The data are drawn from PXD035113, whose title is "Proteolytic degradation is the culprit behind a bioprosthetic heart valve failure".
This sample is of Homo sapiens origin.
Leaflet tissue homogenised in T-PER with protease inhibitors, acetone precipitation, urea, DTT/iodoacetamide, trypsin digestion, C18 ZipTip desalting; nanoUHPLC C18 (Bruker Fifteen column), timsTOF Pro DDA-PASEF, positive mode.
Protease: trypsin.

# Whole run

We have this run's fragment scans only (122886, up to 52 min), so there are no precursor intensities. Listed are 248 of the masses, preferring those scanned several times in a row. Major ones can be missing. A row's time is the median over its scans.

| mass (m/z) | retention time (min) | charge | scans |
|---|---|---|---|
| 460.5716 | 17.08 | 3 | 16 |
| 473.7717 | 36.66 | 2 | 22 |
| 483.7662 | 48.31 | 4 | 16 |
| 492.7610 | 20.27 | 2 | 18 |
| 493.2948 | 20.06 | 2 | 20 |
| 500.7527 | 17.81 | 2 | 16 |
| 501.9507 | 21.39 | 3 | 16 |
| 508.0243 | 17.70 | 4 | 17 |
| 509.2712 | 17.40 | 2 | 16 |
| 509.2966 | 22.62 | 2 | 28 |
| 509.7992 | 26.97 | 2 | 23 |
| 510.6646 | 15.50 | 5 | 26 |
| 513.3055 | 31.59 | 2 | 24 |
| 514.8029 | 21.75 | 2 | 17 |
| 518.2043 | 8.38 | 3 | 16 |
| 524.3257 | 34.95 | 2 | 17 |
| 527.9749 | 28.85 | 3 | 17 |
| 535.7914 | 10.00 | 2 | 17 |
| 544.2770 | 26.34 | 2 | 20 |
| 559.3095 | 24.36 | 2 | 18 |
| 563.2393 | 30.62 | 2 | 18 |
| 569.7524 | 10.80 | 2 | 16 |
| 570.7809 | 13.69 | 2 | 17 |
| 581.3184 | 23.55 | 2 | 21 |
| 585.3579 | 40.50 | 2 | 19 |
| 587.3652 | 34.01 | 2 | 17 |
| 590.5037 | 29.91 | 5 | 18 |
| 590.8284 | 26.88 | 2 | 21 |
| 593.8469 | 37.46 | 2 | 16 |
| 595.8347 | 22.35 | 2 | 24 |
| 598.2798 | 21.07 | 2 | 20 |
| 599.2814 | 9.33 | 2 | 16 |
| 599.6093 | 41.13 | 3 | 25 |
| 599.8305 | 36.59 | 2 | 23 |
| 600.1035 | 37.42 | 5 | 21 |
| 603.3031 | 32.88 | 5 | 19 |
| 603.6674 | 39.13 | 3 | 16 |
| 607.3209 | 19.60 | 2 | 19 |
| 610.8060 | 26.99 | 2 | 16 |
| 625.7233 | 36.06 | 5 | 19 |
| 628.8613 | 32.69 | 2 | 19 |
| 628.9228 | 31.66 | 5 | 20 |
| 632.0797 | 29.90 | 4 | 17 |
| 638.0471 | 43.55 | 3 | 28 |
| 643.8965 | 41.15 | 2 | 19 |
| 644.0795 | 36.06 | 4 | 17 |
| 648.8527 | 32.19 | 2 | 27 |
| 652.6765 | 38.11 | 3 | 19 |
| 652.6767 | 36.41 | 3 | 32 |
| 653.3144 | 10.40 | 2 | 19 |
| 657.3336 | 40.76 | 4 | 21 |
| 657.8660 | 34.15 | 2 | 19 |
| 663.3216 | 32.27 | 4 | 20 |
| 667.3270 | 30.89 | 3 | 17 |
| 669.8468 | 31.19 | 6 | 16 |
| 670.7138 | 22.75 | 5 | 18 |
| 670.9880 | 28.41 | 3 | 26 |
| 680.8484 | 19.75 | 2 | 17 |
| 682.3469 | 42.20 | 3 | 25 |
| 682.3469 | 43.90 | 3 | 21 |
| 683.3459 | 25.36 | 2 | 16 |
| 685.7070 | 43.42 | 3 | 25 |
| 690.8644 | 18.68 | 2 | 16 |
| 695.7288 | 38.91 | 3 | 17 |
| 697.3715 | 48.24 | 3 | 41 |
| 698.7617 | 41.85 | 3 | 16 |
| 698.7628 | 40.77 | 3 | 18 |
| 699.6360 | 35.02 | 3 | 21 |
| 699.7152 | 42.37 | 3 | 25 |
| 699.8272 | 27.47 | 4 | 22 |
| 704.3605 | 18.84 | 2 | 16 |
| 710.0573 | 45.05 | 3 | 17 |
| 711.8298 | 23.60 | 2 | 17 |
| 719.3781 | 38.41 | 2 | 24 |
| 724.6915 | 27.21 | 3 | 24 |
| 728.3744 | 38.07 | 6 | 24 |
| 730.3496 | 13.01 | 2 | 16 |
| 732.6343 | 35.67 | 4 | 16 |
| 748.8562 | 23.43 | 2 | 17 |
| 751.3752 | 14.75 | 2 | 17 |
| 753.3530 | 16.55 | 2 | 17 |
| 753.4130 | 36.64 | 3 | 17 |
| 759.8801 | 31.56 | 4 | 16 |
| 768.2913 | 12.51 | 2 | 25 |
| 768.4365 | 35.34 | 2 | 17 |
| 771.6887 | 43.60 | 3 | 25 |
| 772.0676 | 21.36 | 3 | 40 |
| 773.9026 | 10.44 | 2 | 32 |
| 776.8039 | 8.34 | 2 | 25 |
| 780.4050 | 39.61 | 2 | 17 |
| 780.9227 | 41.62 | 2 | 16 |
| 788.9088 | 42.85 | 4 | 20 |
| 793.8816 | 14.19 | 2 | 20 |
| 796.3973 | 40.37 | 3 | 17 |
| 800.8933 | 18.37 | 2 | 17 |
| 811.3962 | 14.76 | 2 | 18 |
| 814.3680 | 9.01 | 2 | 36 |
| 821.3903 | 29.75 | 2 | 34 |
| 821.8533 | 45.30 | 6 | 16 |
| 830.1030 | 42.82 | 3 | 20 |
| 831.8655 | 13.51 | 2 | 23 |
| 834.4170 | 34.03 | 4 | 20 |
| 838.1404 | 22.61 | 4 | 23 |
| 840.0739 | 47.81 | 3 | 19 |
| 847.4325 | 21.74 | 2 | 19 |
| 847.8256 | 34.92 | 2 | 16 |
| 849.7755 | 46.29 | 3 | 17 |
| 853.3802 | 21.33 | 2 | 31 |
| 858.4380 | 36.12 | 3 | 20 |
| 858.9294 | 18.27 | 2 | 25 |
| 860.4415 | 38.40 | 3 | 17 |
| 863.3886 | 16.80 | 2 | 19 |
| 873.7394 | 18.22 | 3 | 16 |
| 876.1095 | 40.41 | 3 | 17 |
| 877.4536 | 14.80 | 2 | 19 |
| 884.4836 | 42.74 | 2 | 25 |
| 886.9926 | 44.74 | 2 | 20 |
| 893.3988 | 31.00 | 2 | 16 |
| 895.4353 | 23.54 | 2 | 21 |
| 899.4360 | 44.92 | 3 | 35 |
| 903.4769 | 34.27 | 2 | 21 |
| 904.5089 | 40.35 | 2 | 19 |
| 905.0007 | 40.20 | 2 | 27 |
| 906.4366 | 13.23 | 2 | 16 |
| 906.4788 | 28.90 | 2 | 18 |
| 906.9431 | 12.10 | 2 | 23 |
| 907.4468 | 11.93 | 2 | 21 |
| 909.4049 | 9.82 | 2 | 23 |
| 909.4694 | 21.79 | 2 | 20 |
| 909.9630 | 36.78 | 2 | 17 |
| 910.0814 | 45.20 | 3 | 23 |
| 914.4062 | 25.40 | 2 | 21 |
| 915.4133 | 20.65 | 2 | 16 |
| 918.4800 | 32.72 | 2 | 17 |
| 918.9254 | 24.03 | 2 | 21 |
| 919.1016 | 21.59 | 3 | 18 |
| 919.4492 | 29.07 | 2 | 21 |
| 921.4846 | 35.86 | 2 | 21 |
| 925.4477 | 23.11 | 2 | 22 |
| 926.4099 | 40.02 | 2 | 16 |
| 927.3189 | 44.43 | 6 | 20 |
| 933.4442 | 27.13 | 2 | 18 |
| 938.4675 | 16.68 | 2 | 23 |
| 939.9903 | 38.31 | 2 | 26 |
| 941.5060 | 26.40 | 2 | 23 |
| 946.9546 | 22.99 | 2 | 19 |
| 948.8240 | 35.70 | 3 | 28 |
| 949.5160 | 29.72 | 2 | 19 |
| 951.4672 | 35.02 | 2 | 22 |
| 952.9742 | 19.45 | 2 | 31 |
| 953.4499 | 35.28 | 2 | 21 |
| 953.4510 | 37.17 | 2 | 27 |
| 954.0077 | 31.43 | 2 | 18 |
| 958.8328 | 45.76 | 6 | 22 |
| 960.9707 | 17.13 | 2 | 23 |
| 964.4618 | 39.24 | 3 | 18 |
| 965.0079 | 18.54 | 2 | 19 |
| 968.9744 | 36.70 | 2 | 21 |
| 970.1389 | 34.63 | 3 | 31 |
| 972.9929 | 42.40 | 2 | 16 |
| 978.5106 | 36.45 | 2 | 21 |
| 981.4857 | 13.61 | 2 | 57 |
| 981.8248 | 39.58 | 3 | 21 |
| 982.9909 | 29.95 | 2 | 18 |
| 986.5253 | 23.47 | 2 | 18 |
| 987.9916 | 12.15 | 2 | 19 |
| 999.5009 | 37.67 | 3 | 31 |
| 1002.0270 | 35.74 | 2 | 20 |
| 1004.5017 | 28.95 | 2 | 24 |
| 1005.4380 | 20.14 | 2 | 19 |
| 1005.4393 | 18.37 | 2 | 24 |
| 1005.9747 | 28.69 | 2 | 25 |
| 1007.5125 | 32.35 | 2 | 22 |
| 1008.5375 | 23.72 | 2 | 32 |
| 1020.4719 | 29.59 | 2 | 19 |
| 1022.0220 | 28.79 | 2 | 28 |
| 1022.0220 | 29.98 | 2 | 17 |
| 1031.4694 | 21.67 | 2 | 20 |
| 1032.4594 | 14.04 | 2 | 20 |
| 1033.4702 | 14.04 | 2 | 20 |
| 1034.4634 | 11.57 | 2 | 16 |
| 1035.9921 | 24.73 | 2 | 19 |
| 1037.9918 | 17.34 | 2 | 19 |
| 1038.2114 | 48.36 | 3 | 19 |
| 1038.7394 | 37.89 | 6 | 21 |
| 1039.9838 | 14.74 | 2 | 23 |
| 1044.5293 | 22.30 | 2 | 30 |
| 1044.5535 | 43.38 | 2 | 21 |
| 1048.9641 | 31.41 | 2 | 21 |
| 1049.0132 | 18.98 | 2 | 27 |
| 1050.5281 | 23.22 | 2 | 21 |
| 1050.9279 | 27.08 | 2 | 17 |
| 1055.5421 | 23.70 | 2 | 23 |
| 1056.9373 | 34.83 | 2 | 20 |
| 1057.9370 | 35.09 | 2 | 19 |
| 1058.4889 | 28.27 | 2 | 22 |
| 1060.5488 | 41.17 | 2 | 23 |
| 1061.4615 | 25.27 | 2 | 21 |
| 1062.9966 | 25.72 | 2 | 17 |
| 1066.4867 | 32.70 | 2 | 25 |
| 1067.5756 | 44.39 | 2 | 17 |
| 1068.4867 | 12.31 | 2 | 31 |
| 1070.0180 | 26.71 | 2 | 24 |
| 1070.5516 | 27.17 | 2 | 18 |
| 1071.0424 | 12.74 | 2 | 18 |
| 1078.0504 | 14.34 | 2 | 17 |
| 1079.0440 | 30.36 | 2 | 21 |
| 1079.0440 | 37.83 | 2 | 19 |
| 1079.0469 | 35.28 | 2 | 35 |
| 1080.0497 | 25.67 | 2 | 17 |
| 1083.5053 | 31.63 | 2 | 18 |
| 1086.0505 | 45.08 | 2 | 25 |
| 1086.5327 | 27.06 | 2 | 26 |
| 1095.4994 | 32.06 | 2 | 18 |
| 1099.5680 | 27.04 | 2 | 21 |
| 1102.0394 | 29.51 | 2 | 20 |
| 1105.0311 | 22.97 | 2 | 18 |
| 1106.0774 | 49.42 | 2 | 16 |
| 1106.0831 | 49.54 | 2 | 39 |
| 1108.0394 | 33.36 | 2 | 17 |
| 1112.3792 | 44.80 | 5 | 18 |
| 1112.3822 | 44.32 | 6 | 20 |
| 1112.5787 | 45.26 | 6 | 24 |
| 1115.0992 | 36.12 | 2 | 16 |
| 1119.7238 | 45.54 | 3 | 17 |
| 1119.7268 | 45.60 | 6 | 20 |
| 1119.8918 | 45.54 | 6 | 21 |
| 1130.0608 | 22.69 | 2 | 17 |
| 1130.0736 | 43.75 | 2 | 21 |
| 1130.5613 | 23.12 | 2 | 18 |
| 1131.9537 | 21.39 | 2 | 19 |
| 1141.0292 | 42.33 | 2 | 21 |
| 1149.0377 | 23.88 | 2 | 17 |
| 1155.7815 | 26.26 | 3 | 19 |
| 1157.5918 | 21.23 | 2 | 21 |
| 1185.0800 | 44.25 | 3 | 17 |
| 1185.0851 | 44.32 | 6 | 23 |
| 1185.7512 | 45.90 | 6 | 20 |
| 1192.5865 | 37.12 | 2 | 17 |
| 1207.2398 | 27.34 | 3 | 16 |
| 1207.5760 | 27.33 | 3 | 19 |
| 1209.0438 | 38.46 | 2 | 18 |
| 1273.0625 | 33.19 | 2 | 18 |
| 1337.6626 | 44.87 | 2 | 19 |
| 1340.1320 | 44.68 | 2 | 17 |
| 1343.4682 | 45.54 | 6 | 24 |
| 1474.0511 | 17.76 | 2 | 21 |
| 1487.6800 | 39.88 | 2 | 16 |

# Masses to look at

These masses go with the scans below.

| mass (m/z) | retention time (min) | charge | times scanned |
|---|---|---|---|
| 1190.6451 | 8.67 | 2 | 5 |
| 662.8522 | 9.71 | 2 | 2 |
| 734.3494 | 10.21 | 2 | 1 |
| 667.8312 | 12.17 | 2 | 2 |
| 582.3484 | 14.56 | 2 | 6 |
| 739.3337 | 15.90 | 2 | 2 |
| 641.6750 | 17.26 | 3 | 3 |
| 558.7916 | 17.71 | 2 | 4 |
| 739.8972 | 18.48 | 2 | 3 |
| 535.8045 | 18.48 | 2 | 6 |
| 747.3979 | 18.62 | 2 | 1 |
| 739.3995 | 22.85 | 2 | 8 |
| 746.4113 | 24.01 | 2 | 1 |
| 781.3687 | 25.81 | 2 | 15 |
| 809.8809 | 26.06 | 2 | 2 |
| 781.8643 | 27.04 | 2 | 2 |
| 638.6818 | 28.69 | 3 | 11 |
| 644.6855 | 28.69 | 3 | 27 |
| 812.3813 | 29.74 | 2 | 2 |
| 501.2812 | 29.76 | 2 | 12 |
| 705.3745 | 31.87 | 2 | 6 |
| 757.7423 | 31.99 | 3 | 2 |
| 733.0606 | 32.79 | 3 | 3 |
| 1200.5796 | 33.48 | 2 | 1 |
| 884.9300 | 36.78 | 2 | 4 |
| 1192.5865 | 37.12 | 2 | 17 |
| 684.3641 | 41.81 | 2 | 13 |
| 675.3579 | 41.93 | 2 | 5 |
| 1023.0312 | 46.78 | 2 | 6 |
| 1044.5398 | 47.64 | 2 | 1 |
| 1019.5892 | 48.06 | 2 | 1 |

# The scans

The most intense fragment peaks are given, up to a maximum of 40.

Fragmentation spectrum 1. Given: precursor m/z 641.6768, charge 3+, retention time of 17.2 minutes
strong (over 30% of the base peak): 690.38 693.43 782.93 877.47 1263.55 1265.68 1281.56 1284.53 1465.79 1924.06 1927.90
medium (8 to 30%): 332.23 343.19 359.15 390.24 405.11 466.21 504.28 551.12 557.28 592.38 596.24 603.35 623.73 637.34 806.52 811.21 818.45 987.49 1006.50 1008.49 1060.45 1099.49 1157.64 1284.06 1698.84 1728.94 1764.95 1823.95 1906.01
Assignment: TGEAVAEKDSEITFIK[+57.0215]K
ID confidence: 0.70
Other candidates: TGEAVAEKDSEITFIKK[+57.0215] (0.05)
These differ only in where the modification sits.
Fragment annotation (best match): 332.23 is y2 | 359.15 is b4 | 592.38 is y4 | 693.43 is y5 | 782.93 is y13²⁺ | 806.52 is y6 | 818.45 is y14²⁺ | 1099.49 is b11-H2O | 1465.79 is y12 | 1764.95 is y15

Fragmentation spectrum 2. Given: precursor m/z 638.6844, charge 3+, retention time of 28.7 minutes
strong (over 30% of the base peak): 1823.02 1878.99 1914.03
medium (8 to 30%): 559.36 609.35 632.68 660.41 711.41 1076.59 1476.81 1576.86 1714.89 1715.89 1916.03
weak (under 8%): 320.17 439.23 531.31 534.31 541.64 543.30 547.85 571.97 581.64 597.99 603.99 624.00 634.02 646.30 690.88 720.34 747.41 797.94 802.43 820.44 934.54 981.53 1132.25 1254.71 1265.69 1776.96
Assignment: S[-18.0106]LHTLFGDKLC[+57.0215]TVATLR
ID confidence: 0.80
Fragment annotation: 320.17 is b3 | 531.31 is y9²⁺ | 534.31 is b5 | 559.36 is y5 | 632.68 is prec-H2O³⁺ | 660.41 is y6 | 690.88 is y12²⁺ | 747.41 is y13²⁺ | 797.94 is y14²⁺ | 802.43 is y7-H2O | 820.44 is y7 | 981.53 is b9 | 1076.59 is b10-H2O | 1476.81 is y13-NH3 | 1576.86 is y14-H2O | 1714.89 is y15-NH3 | 1715.89 is y15-NH3+i

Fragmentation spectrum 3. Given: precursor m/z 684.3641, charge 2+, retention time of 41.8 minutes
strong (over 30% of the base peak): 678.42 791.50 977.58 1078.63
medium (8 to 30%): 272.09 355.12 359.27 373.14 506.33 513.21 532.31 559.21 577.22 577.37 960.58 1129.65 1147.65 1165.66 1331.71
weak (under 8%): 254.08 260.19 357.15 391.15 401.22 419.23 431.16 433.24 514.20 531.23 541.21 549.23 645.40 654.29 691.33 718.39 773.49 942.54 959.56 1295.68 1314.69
Assignment: DSSTWLTAFVLK
ID confidence: 0.99
Fragment annotation: 272.09 is b3-H2O | 359.27 is y3 | 373.14 is b4-H2O | 391.15 is b4 | 401.22 is TWL internal | 419.23 is TAFV internal | 433.24 is LTAF internal | 506.33 is y4 | 549.23 is a5 | 559.21 is b5-H2O | 577.22 is b5 | 577.37 is y5 | 678.42 is y6 | 773.49 is y7-H2O | 791.50 is y7 | 977.58 is y8 | 1078.63 is y9 | 1147.65 is y10-H2O | 1165.66 is y10

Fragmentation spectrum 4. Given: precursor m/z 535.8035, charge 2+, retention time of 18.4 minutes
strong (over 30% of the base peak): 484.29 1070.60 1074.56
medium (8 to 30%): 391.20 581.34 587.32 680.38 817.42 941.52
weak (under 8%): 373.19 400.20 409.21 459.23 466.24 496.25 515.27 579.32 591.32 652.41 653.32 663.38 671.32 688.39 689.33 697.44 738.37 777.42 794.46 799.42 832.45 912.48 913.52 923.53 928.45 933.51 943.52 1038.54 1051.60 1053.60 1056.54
Assignment: unknown

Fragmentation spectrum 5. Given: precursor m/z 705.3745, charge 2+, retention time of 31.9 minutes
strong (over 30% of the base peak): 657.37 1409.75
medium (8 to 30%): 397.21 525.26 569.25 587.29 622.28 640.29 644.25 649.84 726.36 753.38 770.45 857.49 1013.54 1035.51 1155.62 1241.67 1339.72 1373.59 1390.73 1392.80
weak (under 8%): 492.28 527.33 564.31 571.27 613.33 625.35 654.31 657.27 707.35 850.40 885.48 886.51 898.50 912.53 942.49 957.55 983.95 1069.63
Assignment: APDLQDLPWQVK
ID confidence: 0.90
Fragment annotation: 397.21 is b4 | 525.26 is b5 | 622.28 is b6-H2O | 640.29 is b6 | 657.37 is y5 | 753.38 is b7 | 770.45 is y6 | 885.48 is y7 | 1013.54 is y8 | 1241.67 is y10 | 1409.75 is prec

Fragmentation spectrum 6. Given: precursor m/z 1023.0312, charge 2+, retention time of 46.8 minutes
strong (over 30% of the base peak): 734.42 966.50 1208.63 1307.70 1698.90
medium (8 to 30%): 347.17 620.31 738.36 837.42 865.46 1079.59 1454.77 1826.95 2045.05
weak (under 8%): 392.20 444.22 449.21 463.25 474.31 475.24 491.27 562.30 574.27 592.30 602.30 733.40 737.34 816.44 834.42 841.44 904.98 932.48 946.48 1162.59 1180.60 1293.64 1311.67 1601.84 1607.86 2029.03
Assignment: AFQPFFVELTMPYSVIR
ID confidence: 0.99
Fragment annotation: 347.17 is b3 | 392.20 is PFF internal | 444.22 is b4 | 474.31 is y4 | 475.24 is y8-NH3²⁺ | 574.27 is b5-NH3 | 620.31 is PFFVE internal | 733.40 is PFFVEL internal | 734.42 is y6 | 738.36 is b6 | 837.42 is b7 | 841.44 is y14-NH3²⁺ | 865.46 is y7 | 904.98 is y15-H2O²⁺ | 966.50 is y8 | 1079.59 is y9 | 1162.59 is b10-H2O | 1180.60 is b10 | 1208.63 is y10 | 1293.64 is b11-H2O | 1307.70 is y11 | 1311.67 is b11 | 1454.77 is y12 | 1601.84 is y13 | 1698.90 is y14 | 1826.95 is y15 | 2045.05 is prec

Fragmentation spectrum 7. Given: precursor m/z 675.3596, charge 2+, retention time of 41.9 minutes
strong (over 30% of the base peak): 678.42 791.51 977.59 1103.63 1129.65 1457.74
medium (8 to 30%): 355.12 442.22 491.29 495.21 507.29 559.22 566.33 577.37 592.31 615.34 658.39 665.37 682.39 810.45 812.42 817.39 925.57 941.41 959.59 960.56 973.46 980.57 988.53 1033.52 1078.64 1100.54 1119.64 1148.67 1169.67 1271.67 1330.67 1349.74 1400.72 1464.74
Assignment: DSS[-18.0106]TWLTAFVLK
ID confidence: 0.20
Other candidates: DS[-18.0106]STWLTAFVLK (0.10); D[-18.0106]SSTWLTAFVLK (0.05)
These differ only in where the modification sits.
Fragment annotation (best match): 355.12 is b4-H2O | 559.22 is b5 | 577.37 is y5 | 678.42 is y6 | 791.51 is y7 | 959.59 is y8-H2O | 960.56 is y8-NH3 | 973.46 is b9-H2O | 977.59 is y8 | 1078.64 is y9 | 1129.65 is y10-H2O

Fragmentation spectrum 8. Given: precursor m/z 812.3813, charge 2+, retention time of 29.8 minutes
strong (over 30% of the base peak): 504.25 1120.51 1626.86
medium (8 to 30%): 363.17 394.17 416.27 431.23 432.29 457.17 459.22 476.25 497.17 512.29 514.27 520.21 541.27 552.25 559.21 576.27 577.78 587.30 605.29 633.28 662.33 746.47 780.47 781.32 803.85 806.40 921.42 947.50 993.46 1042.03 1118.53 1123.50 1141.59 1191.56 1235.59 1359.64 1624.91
Assignment: no confident match

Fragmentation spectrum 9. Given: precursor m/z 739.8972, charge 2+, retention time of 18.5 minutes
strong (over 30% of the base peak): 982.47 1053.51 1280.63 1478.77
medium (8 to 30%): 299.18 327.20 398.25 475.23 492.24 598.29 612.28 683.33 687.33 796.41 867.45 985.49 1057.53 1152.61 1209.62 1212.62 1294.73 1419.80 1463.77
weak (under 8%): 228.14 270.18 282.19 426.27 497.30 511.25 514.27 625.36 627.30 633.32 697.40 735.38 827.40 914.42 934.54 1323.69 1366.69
Assignment: VVAGVAN[+0.9840]ALAHRYH
ID confidence: 0.99
Fragment annotation: 270.18 is b3 | 327.20 is b4 | 426.27 is b5 | 475.23 is y3 | 497.30 is b6 | 612.28 is y4 | 683.33 is y5 | 796.41 is y6 | 867.45 is y7 | 982.47 is y8 | 1053.51 is y9 | 1209.62 is y11 | 1280.63 is y12 | 1323.69 is b13 | 1478.77 is prec

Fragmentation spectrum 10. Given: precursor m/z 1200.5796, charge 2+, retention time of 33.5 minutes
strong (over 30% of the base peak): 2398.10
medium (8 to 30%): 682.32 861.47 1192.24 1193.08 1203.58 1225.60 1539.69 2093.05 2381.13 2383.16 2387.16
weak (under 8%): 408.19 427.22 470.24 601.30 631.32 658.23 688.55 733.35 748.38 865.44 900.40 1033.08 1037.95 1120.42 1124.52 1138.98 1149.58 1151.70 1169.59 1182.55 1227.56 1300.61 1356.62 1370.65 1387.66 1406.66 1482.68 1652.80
Assignment: M[+15.9949]TVSTLVLGEGATEAEISMTSTR
ID confidence: 0.60
Fragment annotation: 631.32 is b6-H2O | 682.32 is y6 | 748.38 is b7 | 861.47 is b8 | 1124.52 is y10 | 1387.66 is b14-H2O | 1482.68 is y14 | 1539.69 is y15 | 1652.80 is y16

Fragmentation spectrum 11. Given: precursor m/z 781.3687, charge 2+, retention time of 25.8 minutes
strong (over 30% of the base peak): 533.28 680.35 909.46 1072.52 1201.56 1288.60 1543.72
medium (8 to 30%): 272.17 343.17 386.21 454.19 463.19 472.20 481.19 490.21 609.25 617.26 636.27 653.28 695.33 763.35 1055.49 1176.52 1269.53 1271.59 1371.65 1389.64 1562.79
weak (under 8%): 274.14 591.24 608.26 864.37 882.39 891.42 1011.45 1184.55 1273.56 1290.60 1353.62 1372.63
Assignment: TATSEYQTFFNPR
ID confidence: 0.99
Fragment annotation: 272.17 is y2 | 274.14 is b3 | 343.17 is b4-H2O | 386.21 is y3 | 472.20 is b5-H2O | 481.19 is TSEY internal | 490.21 is b5 | 533.28 is y4 | 653.28 is b6 | 680.35 is y5 | 695.33 is y11²⁺ | 864.37 is b8-H2O | 882.39 is b8 | 909.46 is y7 | 1011.45 is b9-H2O | 1055.49 is y8-NH3 | 1072.52 is y8 | 1176.52 is b10 | 1184.55 is y9-NH3 | 1201.56 is y9 | 1288.60 is y10 | 1371.65 is y11-H2O | 1372.63 is y11-NH3 | 1389.64 is y11

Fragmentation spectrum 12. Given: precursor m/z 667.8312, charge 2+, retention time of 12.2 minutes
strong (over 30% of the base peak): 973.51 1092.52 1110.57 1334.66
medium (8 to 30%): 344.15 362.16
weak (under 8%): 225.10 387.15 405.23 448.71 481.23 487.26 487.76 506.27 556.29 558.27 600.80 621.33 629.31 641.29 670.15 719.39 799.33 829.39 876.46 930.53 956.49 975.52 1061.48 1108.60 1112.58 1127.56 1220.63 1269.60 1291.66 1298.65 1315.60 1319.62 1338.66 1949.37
Assignment: SHHPGIAEFPSR
ID confidence: 0.80
Fragment annotation: 225.10 is b2 | 344.15 is b3-H2O | 362.16 is b3 | 487.26 is y9²⁺ | 506.27 is y4 | 629.31 is b6 | 829.39 is b8 | 876.46 is y8 | 956.49 is y9-NH3 | 973.51 is y9 | 1110.57 is y10 | 1334.66 is prec

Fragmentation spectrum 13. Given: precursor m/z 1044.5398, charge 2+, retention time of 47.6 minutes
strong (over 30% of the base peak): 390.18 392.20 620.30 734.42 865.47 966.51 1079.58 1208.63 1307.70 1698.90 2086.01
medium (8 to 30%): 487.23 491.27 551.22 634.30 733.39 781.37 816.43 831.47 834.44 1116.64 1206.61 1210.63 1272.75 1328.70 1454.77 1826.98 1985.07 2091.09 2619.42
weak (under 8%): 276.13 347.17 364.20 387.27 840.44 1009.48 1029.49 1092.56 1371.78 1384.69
Against scan 6, this peptide measures about 43.02 Da heavier. Shared peaks include scan 6's y6, y7, y8, y9, y10, y11, y12 and y14. Shifted by that mass: scan 6's b6 to 781.37.
Assignment: [+43.0058]-AFQPFFVELTMPYSVIR
ID confidence: 0.85
Fragment annotation: 276.13 is FQ internal | 387.27 is y3 | 390.18 is b3 | 392.20 is PFF internal | 487.23 is b4 | 491.27 is PFFV internal | 620.30 is PFFVE internal | 634.30 is b5 | 733.39 is PFFVEL internal | 734.42 is y6 | 781.37 is b6 | 865.47 is y7 | 966.51 is y8 | 1009.48 is b8 | 1079.58 is y9 | 1208.63 is y10 | 1307.70 is y11 | 1454.77 is y12 | 1698.90 is y14

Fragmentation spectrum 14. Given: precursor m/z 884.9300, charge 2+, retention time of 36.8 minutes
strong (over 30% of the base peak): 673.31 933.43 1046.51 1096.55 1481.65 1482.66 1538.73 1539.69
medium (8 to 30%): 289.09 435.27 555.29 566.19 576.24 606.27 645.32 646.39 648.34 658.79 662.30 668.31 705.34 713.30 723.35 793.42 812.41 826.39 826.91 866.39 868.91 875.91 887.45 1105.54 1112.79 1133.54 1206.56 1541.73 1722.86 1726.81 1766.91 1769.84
Assignment: C[+57.0215]RDQLPYIC[+57.0215]QFGIV
ID confidence: 0.99
Fragment annotation: 435.27 is y4 | 645.32 is a5 | 658.79 is b10-H2O²⁺ | 673.31 is b5 | 723.35 is y6 | 826.39 is b13²⁺ | 933.43 is b7 | 1046.51 is b8 | 1096.55 is y9

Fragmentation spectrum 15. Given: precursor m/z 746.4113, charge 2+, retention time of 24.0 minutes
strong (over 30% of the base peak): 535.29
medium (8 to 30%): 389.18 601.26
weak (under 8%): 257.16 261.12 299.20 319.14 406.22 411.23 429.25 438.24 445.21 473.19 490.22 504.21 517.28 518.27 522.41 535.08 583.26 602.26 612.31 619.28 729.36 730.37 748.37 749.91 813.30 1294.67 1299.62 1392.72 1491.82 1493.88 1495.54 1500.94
Assignment: VVAGVANALAHR[+14.0157]YH
ID confidence: 0.25
Fragment annotation: 319.14 is y2 | 1491.82 is prec

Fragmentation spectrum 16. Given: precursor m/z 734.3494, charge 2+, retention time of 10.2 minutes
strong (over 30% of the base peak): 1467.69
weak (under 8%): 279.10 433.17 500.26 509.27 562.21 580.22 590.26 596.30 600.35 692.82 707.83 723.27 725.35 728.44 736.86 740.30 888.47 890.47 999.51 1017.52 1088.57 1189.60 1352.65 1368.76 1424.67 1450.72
Assignment: DYTAEC[+57.0215]KPQVTR
ID confidence: 0.99
Fragment annotation: 279.10 is b2 | 433.17 is b4-H2O | 500.26 is y8-H2O²⁺ | 509.27 is y8²⁺ | 562.21 is b5-H2O | 580.22 is b5 | 600.35 is y5 | 725.35 is prec-H2O²⁺ | 728.44 is y6 | 888.47 is y7 | 999.51 is y8-H2O | 1017.52 is y8 | 1088.57 is y9 | 1189.60 is y10 | 1352.65 is y11 | 1467.69 is prec

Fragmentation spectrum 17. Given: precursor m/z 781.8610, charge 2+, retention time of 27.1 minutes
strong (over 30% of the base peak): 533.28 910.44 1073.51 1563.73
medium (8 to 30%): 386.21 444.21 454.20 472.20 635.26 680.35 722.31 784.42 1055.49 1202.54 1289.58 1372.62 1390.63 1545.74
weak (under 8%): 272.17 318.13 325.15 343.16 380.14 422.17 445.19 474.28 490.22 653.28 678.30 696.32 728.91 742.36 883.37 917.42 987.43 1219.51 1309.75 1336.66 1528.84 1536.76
Against scan 11, this peptide measures about 0.98 Da heavier. Shared peaks include that scan's b5, b6, y2, y3, y4 and y5. Moved by the same mass: that scan's b8 to 883.37, y7 to 910.44, y8 to 1073.51, y9 to 1202.54, y10 to 1289.58.
Assignment: TATSEYQ[+0.9840]TFFNPR
ID confidence: 0.95
Fragment annotation: 272.17 is y2 | 318.13 is TSE internal | 343.16 is b4-H2O | 380.14 is SEY internal | 386.21 is y3 | 472.20 is b5-H2O | 490.22 is b5 | 533.28 is y4 | 635.26 is b6-H2O | 653.28 is b6 | 680.35 is y5 | 883.37 is b8 | 910.44 is y7 | 1055.49 is y8-H2O | 1073.51 is y8 | 1202.54 is y9 | 1289.58 is y10 | 1372.62 is y11-H2O | 1390.63 is y11

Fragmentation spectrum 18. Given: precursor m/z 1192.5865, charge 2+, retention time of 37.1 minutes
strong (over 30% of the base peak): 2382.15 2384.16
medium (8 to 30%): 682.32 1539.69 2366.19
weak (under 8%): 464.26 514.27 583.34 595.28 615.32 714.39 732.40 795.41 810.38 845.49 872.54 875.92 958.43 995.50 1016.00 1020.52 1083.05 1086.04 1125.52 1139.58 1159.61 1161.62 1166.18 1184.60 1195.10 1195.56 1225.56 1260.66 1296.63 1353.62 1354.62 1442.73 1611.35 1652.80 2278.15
Assignment: MTVSTLVLGEGATEAEISMTSTR
ID confidence: 0.90
Fragment annotation: 464.26 is y4 | 595.28 is y5 | 615.32 is b6-H2O | 682.32 is y6 | 714.39 is b7-H2O | 732.40 is b7 | 795.41 is y7 | 845.49 is b8 | 995.50 is y9 | 1159.61 is b12 | 1225.56 is y11 | 1260.66 is b13 | 1296.63 is y12 | 1353.62 is y13 | 1354.62 is y13+i | 1442.73 is b15-H2O | 1539.69 is y15 | 1652.80 is y16

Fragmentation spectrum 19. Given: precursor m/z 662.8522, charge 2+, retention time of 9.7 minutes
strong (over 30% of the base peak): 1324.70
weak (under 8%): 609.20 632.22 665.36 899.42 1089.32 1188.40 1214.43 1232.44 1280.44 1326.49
Assignment: LGVRPSQ[+0.9840]GGEAPR
ID confidence: 0.50
Fragment annotation: 899.42 is y9 | 1324.70 is prec

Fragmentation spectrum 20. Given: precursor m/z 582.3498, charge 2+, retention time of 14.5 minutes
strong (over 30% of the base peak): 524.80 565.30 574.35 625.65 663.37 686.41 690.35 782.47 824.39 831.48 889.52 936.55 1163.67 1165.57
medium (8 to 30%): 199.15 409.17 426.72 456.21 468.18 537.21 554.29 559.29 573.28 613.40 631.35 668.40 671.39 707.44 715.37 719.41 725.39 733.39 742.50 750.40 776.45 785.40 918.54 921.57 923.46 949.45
Assignment: unknown

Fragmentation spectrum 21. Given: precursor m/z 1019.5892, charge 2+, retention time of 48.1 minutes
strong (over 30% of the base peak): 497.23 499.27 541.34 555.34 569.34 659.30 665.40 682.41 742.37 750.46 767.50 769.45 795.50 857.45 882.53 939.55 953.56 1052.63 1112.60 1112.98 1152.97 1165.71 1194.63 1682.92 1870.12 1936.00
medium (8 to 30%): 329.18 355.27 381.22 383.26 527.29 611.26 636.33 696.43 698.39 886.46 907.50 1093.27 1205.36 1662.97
Assignment: GLLVGEILSAVLSQEGINIL
ID confidence: 0.80
Fragment annotation: 329.18 is LSQ internal | 355.27 is a4 | 383.26 is b4 | 682.41 is b7 | 767.50 is a8 | 795.50 is b8 | 882.53 is b9 | 953.56 is b10 | 1052.63 is b11 | 1165.71 is b12

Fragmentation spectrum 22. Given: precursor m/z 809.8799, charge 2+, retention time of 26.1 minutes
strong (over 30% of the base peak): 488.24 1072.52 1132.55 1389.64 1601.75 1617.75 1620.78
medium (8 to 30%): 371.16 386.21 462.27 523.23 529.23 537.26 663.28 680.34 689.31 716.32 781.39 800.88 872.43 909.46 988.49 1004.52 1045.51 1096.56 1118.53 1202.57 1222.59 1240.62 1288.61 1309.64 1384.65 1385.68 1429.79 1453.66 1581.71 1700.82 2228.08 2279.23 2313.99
Compared with scan 11, the neutral mass is about 57.02 Da heavier. Recurring here: that scan's y3, y5, y7, y8, y10 and y11.
Assignment: [+57.0215]-TATSEYQTFFNPR
ID confidence: 0.55
Fragment annotation: 386.21 is y3 | 529.23 is b5-H2O | 680.34 is y5 | 781.39 is y6 | 800.88 is prec-H2O²⁺ | 909.46 is y7 | 1072.52 is y8 | 1288.61 is y10 | 1389.64 is y11

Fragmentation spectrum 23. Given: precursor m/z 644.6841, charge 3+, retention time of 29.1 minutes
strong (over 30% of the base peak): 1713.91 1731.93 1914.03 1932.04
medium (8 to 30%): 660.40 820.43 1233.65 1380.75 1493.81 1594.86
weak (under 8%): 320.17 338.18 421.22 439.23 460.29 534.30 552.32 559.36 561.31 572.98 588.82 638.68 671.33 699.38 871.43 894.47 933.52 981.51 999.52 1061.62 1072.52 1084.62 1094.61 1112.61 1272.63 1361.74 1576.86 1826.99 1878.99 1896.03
Assignment: SLHTLFGDKLC[+57.0215]TVATLR
ID confidence: 0.99
Fragment annotation: 320.17 is b3-H2O | 338.18 is b3 | 421.22 is b4-H2O | 439.23 is b4 | 460.29 is y4 | 534.30 is b5-H2O | 552.32 is b5 | 559.36 is y5 | 588.82 is y10²⁺ | 638.68 is prec-H2O³⁺ | 660.40 is y6 | 699.38 is b6 | 820.43 is y7 | 871.43 is b8 | 933.52 is y8 | 981.51 is b9-H2O | 999.52 is b9 | 1061.62 is y9 | 1084.62 is a10 | 1094.61 is b10-H2O | 1112.61 is b10 | 1233.65 is y11 | 1272.63 is b11 | 1380.75 is y12 | 1493.81 is y13 | 1576.86 is y14-H2O | 1594.86 is y14 | 1713.91 is y15-H2O | 1731.93 is y15 | 1826.99 is y16-H2O | 1932.04 is prec

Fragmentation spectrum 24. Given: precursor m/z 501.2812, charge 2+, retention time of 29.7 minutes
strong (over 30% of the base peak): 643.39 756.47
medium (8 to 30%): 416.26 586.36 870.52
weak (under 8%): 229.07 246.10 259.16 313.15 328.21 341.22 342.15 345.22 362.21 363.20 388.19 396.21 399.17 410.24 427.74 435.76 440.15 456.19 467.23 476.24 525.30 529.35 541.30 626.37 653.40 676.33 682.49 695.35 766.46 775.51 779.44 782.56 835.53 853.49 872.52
Assignment: MNLGGLAVAR
ID confidence: 0.99
Fragment annotation: 229.07 is b2-NH3 | 341.22 is LGGL internal | 342.15 is b3-NH3 | 345.22 is y3 | 399.17 is b4-NH3 | 416.26 is y4 | 435.76 is y9²⁺ | 456.19 is b5-NH3 | 529.35 is y5 | 586.36 is y6 | 626.37 is y7-NH3 | 643.39 is y7 | 756.47 is y8 | 853.49 is y9-NH3 | 870.52 is y9

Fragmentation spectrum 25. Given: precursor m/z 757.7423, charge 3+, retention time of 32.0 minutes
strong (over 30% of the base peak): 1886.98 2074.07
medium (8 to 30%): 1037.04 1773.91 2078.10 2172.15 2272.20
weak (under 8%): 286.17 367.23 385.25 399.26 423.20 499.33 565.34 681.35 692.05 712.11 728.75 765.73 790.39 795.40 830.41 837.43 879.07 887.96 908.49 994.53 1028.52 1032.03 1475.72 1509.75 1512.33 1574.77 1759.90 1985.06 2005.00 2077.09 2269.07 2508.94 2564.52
Assignment: VVSVLTVVHQDWLNGK[+57.0215]EYK
ID confidence: 0.25
Other candidates: VVSVLTVVHQDWLNGKE[+57.0215]YK (0.10)
These differ only in where the modification sits.
Fragment annotation (best match): 367.23 is b4-H2O | 385.25 is b4 | 399.26 is VSVL internal | 681.35 is y5 | 795.40 is y6 | 908.49 is y7 | 1028.52 is y17-NH3²⁺ | 1037.04 is y17²⁺ | 1773.91 is y14 | 1886.98 is y15 | 2172.15 is y18

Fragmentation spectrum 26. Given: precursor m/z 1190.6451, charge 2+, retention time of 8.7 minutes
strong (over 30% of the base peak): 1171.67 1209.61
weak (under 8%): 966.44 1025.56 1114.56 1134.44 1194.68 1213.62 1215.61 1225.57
Assignment: no reliable match

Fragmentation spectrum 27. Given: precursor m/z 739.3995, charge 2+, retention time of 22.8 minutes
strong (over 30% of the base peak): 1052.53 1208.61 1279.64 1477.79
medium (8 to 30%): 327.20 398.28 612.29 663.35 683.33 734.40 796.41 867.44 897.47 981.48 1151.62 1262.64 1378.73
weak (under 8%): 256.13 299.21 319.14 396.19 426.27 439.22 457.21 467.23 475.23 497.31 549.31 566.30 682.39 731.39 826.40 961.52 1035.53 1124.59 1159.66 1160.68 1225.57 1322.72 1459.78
Compared with scan 9, this peptide measures about 1.00 Da lighter. Recurring here: that scan's b4, b5, b6, y3, y4, y5, y6 and y7. Shifted by that mass: scan 9's b13 to 1322.72, y8 to 981.48, y9 to 1052.53, y11 to 1208.61, y12 to 1279.64.
Assignment: VVAGVANALAHRYH
ID confidence: 0.90
Fragment annotation: 319.14 is y2 | 327.20 is b4 | 426.27 is b5 | 475.23 is y3 | 497.31 is b6 | 612.29 is y4 | 682.39 is b8 | 683.33 is y5 | 796.41 is y6 | 867.44 is y7 | 981.48 is y8 | 1035.53 is y9-NH3 | 1052.53 is y9 | 1151.62 is y10 | 1159.66 is b12 | 1208.61 is y11 | 1262.64 is y12-NH3 | 1279.64 is y12 | 1322.72 is b13 | 1378.73 is y13 | 1477.79 is prec

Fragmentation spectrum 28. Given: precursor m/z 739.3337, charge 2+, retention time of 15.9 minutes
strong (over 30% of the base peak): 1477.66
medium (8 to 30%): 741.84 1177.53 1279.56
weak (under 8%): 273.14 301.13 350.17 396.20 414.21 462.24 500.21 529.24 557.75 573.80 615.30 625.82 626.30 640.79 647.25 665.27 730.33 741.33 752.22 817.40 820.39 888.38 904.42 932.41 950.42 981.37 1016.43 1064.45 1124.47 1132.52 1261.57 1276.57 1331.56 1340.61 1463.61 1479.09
Assignment: HYLDETEQWEK
ID confidence: 0.99
Fragment annotation: 273.14 is a2 | 301.13 is b2 | 396.20 is b3-H2O | 414.21 is b3 | 462.24 is y3 | 500.21 is b8-NH3²⁺ | 529.24 is b4 | 730.33 is prec-H2O²⁺ | 741.33 is b6-H2O | 820.39 is y6 | 888.38 is b7 | 932.41 is y7-NH3 | 1016.43 is b8 | 1064.45 is y8 | 1177.53 is y9 | 1331.56 is b10 | 1340.61 is y10 | 1477.66 is prec

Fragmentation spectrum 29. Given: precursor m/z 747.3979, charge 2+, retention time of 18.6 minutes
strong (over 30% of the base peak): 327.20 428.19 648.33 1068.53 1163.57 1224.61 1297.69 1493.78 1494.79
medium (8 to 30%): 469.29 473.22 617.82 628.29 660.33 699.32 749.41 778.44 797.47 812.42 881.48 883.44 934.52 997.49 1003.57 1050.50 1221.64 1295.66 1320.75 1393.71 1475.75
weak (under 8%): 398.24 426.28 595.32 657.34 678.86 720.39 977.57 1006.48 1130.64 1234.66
Assignment: VVAGVANALAHRYH[+15.9949]
ID confidence: 0.25
Other candidates: VVAGVANALAH[+15.9949]RYH (0.15)
These differ only in where the modification sits.
Fragment annotation (best match): 327.20 is b4 | 426.28 is b5 | 628.29 is y4 | 648.33 is y12²⁺ | 778.44 is b9-NH3 | 812.42 is y6 | 883.44 is y7 | 997.49 is y8 | 1003.57 is b11 | 1068.53 is y9 | 1224.61 is y11 | 1295.66 is y12

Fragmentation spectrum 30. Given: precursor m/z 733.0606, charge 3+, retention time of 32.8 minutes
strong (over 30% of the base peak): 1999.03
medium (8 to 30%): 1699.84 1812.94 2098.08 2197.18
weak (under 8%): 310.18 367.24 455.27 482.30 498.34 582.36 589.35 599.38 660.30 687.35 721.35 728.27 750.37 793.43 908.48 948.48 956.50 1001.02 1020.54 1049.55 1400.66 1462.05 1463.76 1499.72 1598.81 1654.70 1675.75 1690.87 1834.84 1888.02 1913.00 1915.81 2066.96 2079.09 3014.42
Assignment: VVSVLTVVHQDWLN[-17.0265]GKEYK
ID confidence: 0.55
Other candidates: VVSVLTVVHQ[-17.0265]DWLNGKEYK (0.10)
These differ only in where the modification sits.
Fragment annotation (best match): 310.18 is y2 | 367.24 is b4-H2O | 599.38 is b6 | 721.35 is y6 | 750.37 is y12²⁺ | 956.50 is y16²⁺ | 1049.55 is y18²⁺ | 1400.66 is y11 | 1499.72 is y12 | 1598.81 is y13 | 1699.84 is y14 | 1812.94 is y15 | 1888.02 is b17 | 1999.03 is y17 | 2098.08 is y18 | 2197.18 is prec

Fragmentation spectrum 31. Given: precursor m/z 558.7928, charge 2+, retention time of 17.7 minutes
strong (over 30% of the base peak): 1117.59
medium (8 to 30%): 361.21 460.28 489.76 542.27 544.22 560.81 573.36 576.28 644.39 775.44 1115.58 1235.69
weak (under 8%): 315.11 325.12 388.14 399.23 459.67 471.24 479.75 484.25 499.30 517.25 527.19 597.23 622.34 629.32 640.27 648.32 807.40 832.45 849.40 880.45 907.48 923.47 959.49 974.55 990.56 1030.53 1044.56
Assignment: S[-18.0106]ASNMAIVDVK
ID confidence: 0.80
Other candidates: SAS[-18.0106]NMAIVDVK (0.10)
These differ only in where the modification sits.
Fragment annotation (best match): 361.21 is y3 | 399.23 is AIVD internal | 460.28 is y4 | 527.19 is b6-NH3 | 544.22 is b6 | 573.36 is y5 | 775.44 is y7 | 959.49 is y9-NH3 | 1030.53 is y10-NH3

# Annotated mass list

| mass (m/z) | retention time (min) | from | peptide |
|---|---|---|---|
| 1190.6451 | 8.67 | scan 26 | not assigned |
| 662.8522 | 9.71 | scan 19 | LGVRPSQ[+0.9840]GGEAPR (uncertain) |
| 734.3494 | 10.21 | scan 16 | DYTAEC[+57.0215]KPQVTR |
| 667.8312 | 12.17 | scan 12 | SHHPGIAEFPSR (uncertain) |
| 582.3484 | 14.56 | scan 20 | not assigned |
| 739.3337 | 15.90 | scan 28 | HYLDETEQWEK |
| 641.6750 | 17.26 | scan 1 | TGEAVAEKDSEITFIK[+57.0215]K (uncertain) |
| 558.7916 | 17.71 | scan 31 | S[-18.0106]ASNMAIVDVK (site uncertain) |
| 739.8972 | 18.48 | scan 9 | VVAGVAN[+0.9840]ALAHRYH |
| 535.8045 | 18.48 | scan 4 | not assigned |
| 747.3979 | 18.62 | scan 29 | VVAGVANALAHRYH[+15.9949] (only a guess) |
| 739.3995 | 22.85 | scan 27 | VVAGVANALAHRYH |
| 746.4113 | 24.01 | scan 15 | VVAGVANALAHR[+14.0157]YH (only a guess) |
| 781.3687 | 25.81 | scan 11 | TATSEYQTFFNPR |
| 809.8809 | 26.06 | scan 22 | [+57.0215]-TATSEYQTFFNPR (uncertain) |
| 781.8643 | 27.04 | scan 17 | TATSEYQ[+0.9840]TFFNPR |
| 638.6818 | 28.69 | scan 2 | S[-18.0106]LHTLFGDKLC[+57.0215]TVATLR (uncertain) |
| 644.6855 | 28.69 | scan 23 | SLHTLFGDKLC[+57.0215]TVATLR |
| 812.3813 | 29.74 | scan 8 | not assigned |
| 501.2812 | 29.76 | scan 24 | MNLGGLAVAR |
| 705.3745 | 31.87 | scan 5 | APDLQDLPWQVK |
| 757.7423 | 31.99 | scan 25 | VVSVLTVVHQDWLNGK[+57.0215]EYK (only a guess) |
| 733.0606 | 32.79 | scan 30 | VVSVLTVVHQDWLN[-17.0265]GKEYK (uncertain) |
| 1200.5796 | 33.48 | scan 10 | M[+15.9949]TVSTLVLGEGATEAEISMTSTR (uncertain) |
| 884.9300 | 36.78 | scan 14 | C[+57.0215]RDQLPYIC[+57.0215]QFGIV |
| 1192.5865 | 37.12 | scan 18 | MTVSTLVLGEGATEAEISMTSTR |
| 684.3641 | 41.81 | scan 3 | DSSTWLTAFVLK |
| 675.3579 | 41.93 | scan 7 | DSS[-18.0106]TWLTAFVLK (only a guess) |
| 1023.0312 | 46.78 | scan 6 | AFQPFFVELTMPYSVIR |
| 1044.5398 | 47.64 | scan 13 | [+43.0058]-AFQPFFVELTMPYSVIR |
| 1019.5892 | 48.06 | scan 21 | GLLVGEILSAVLSQEGINIL (uncertain) |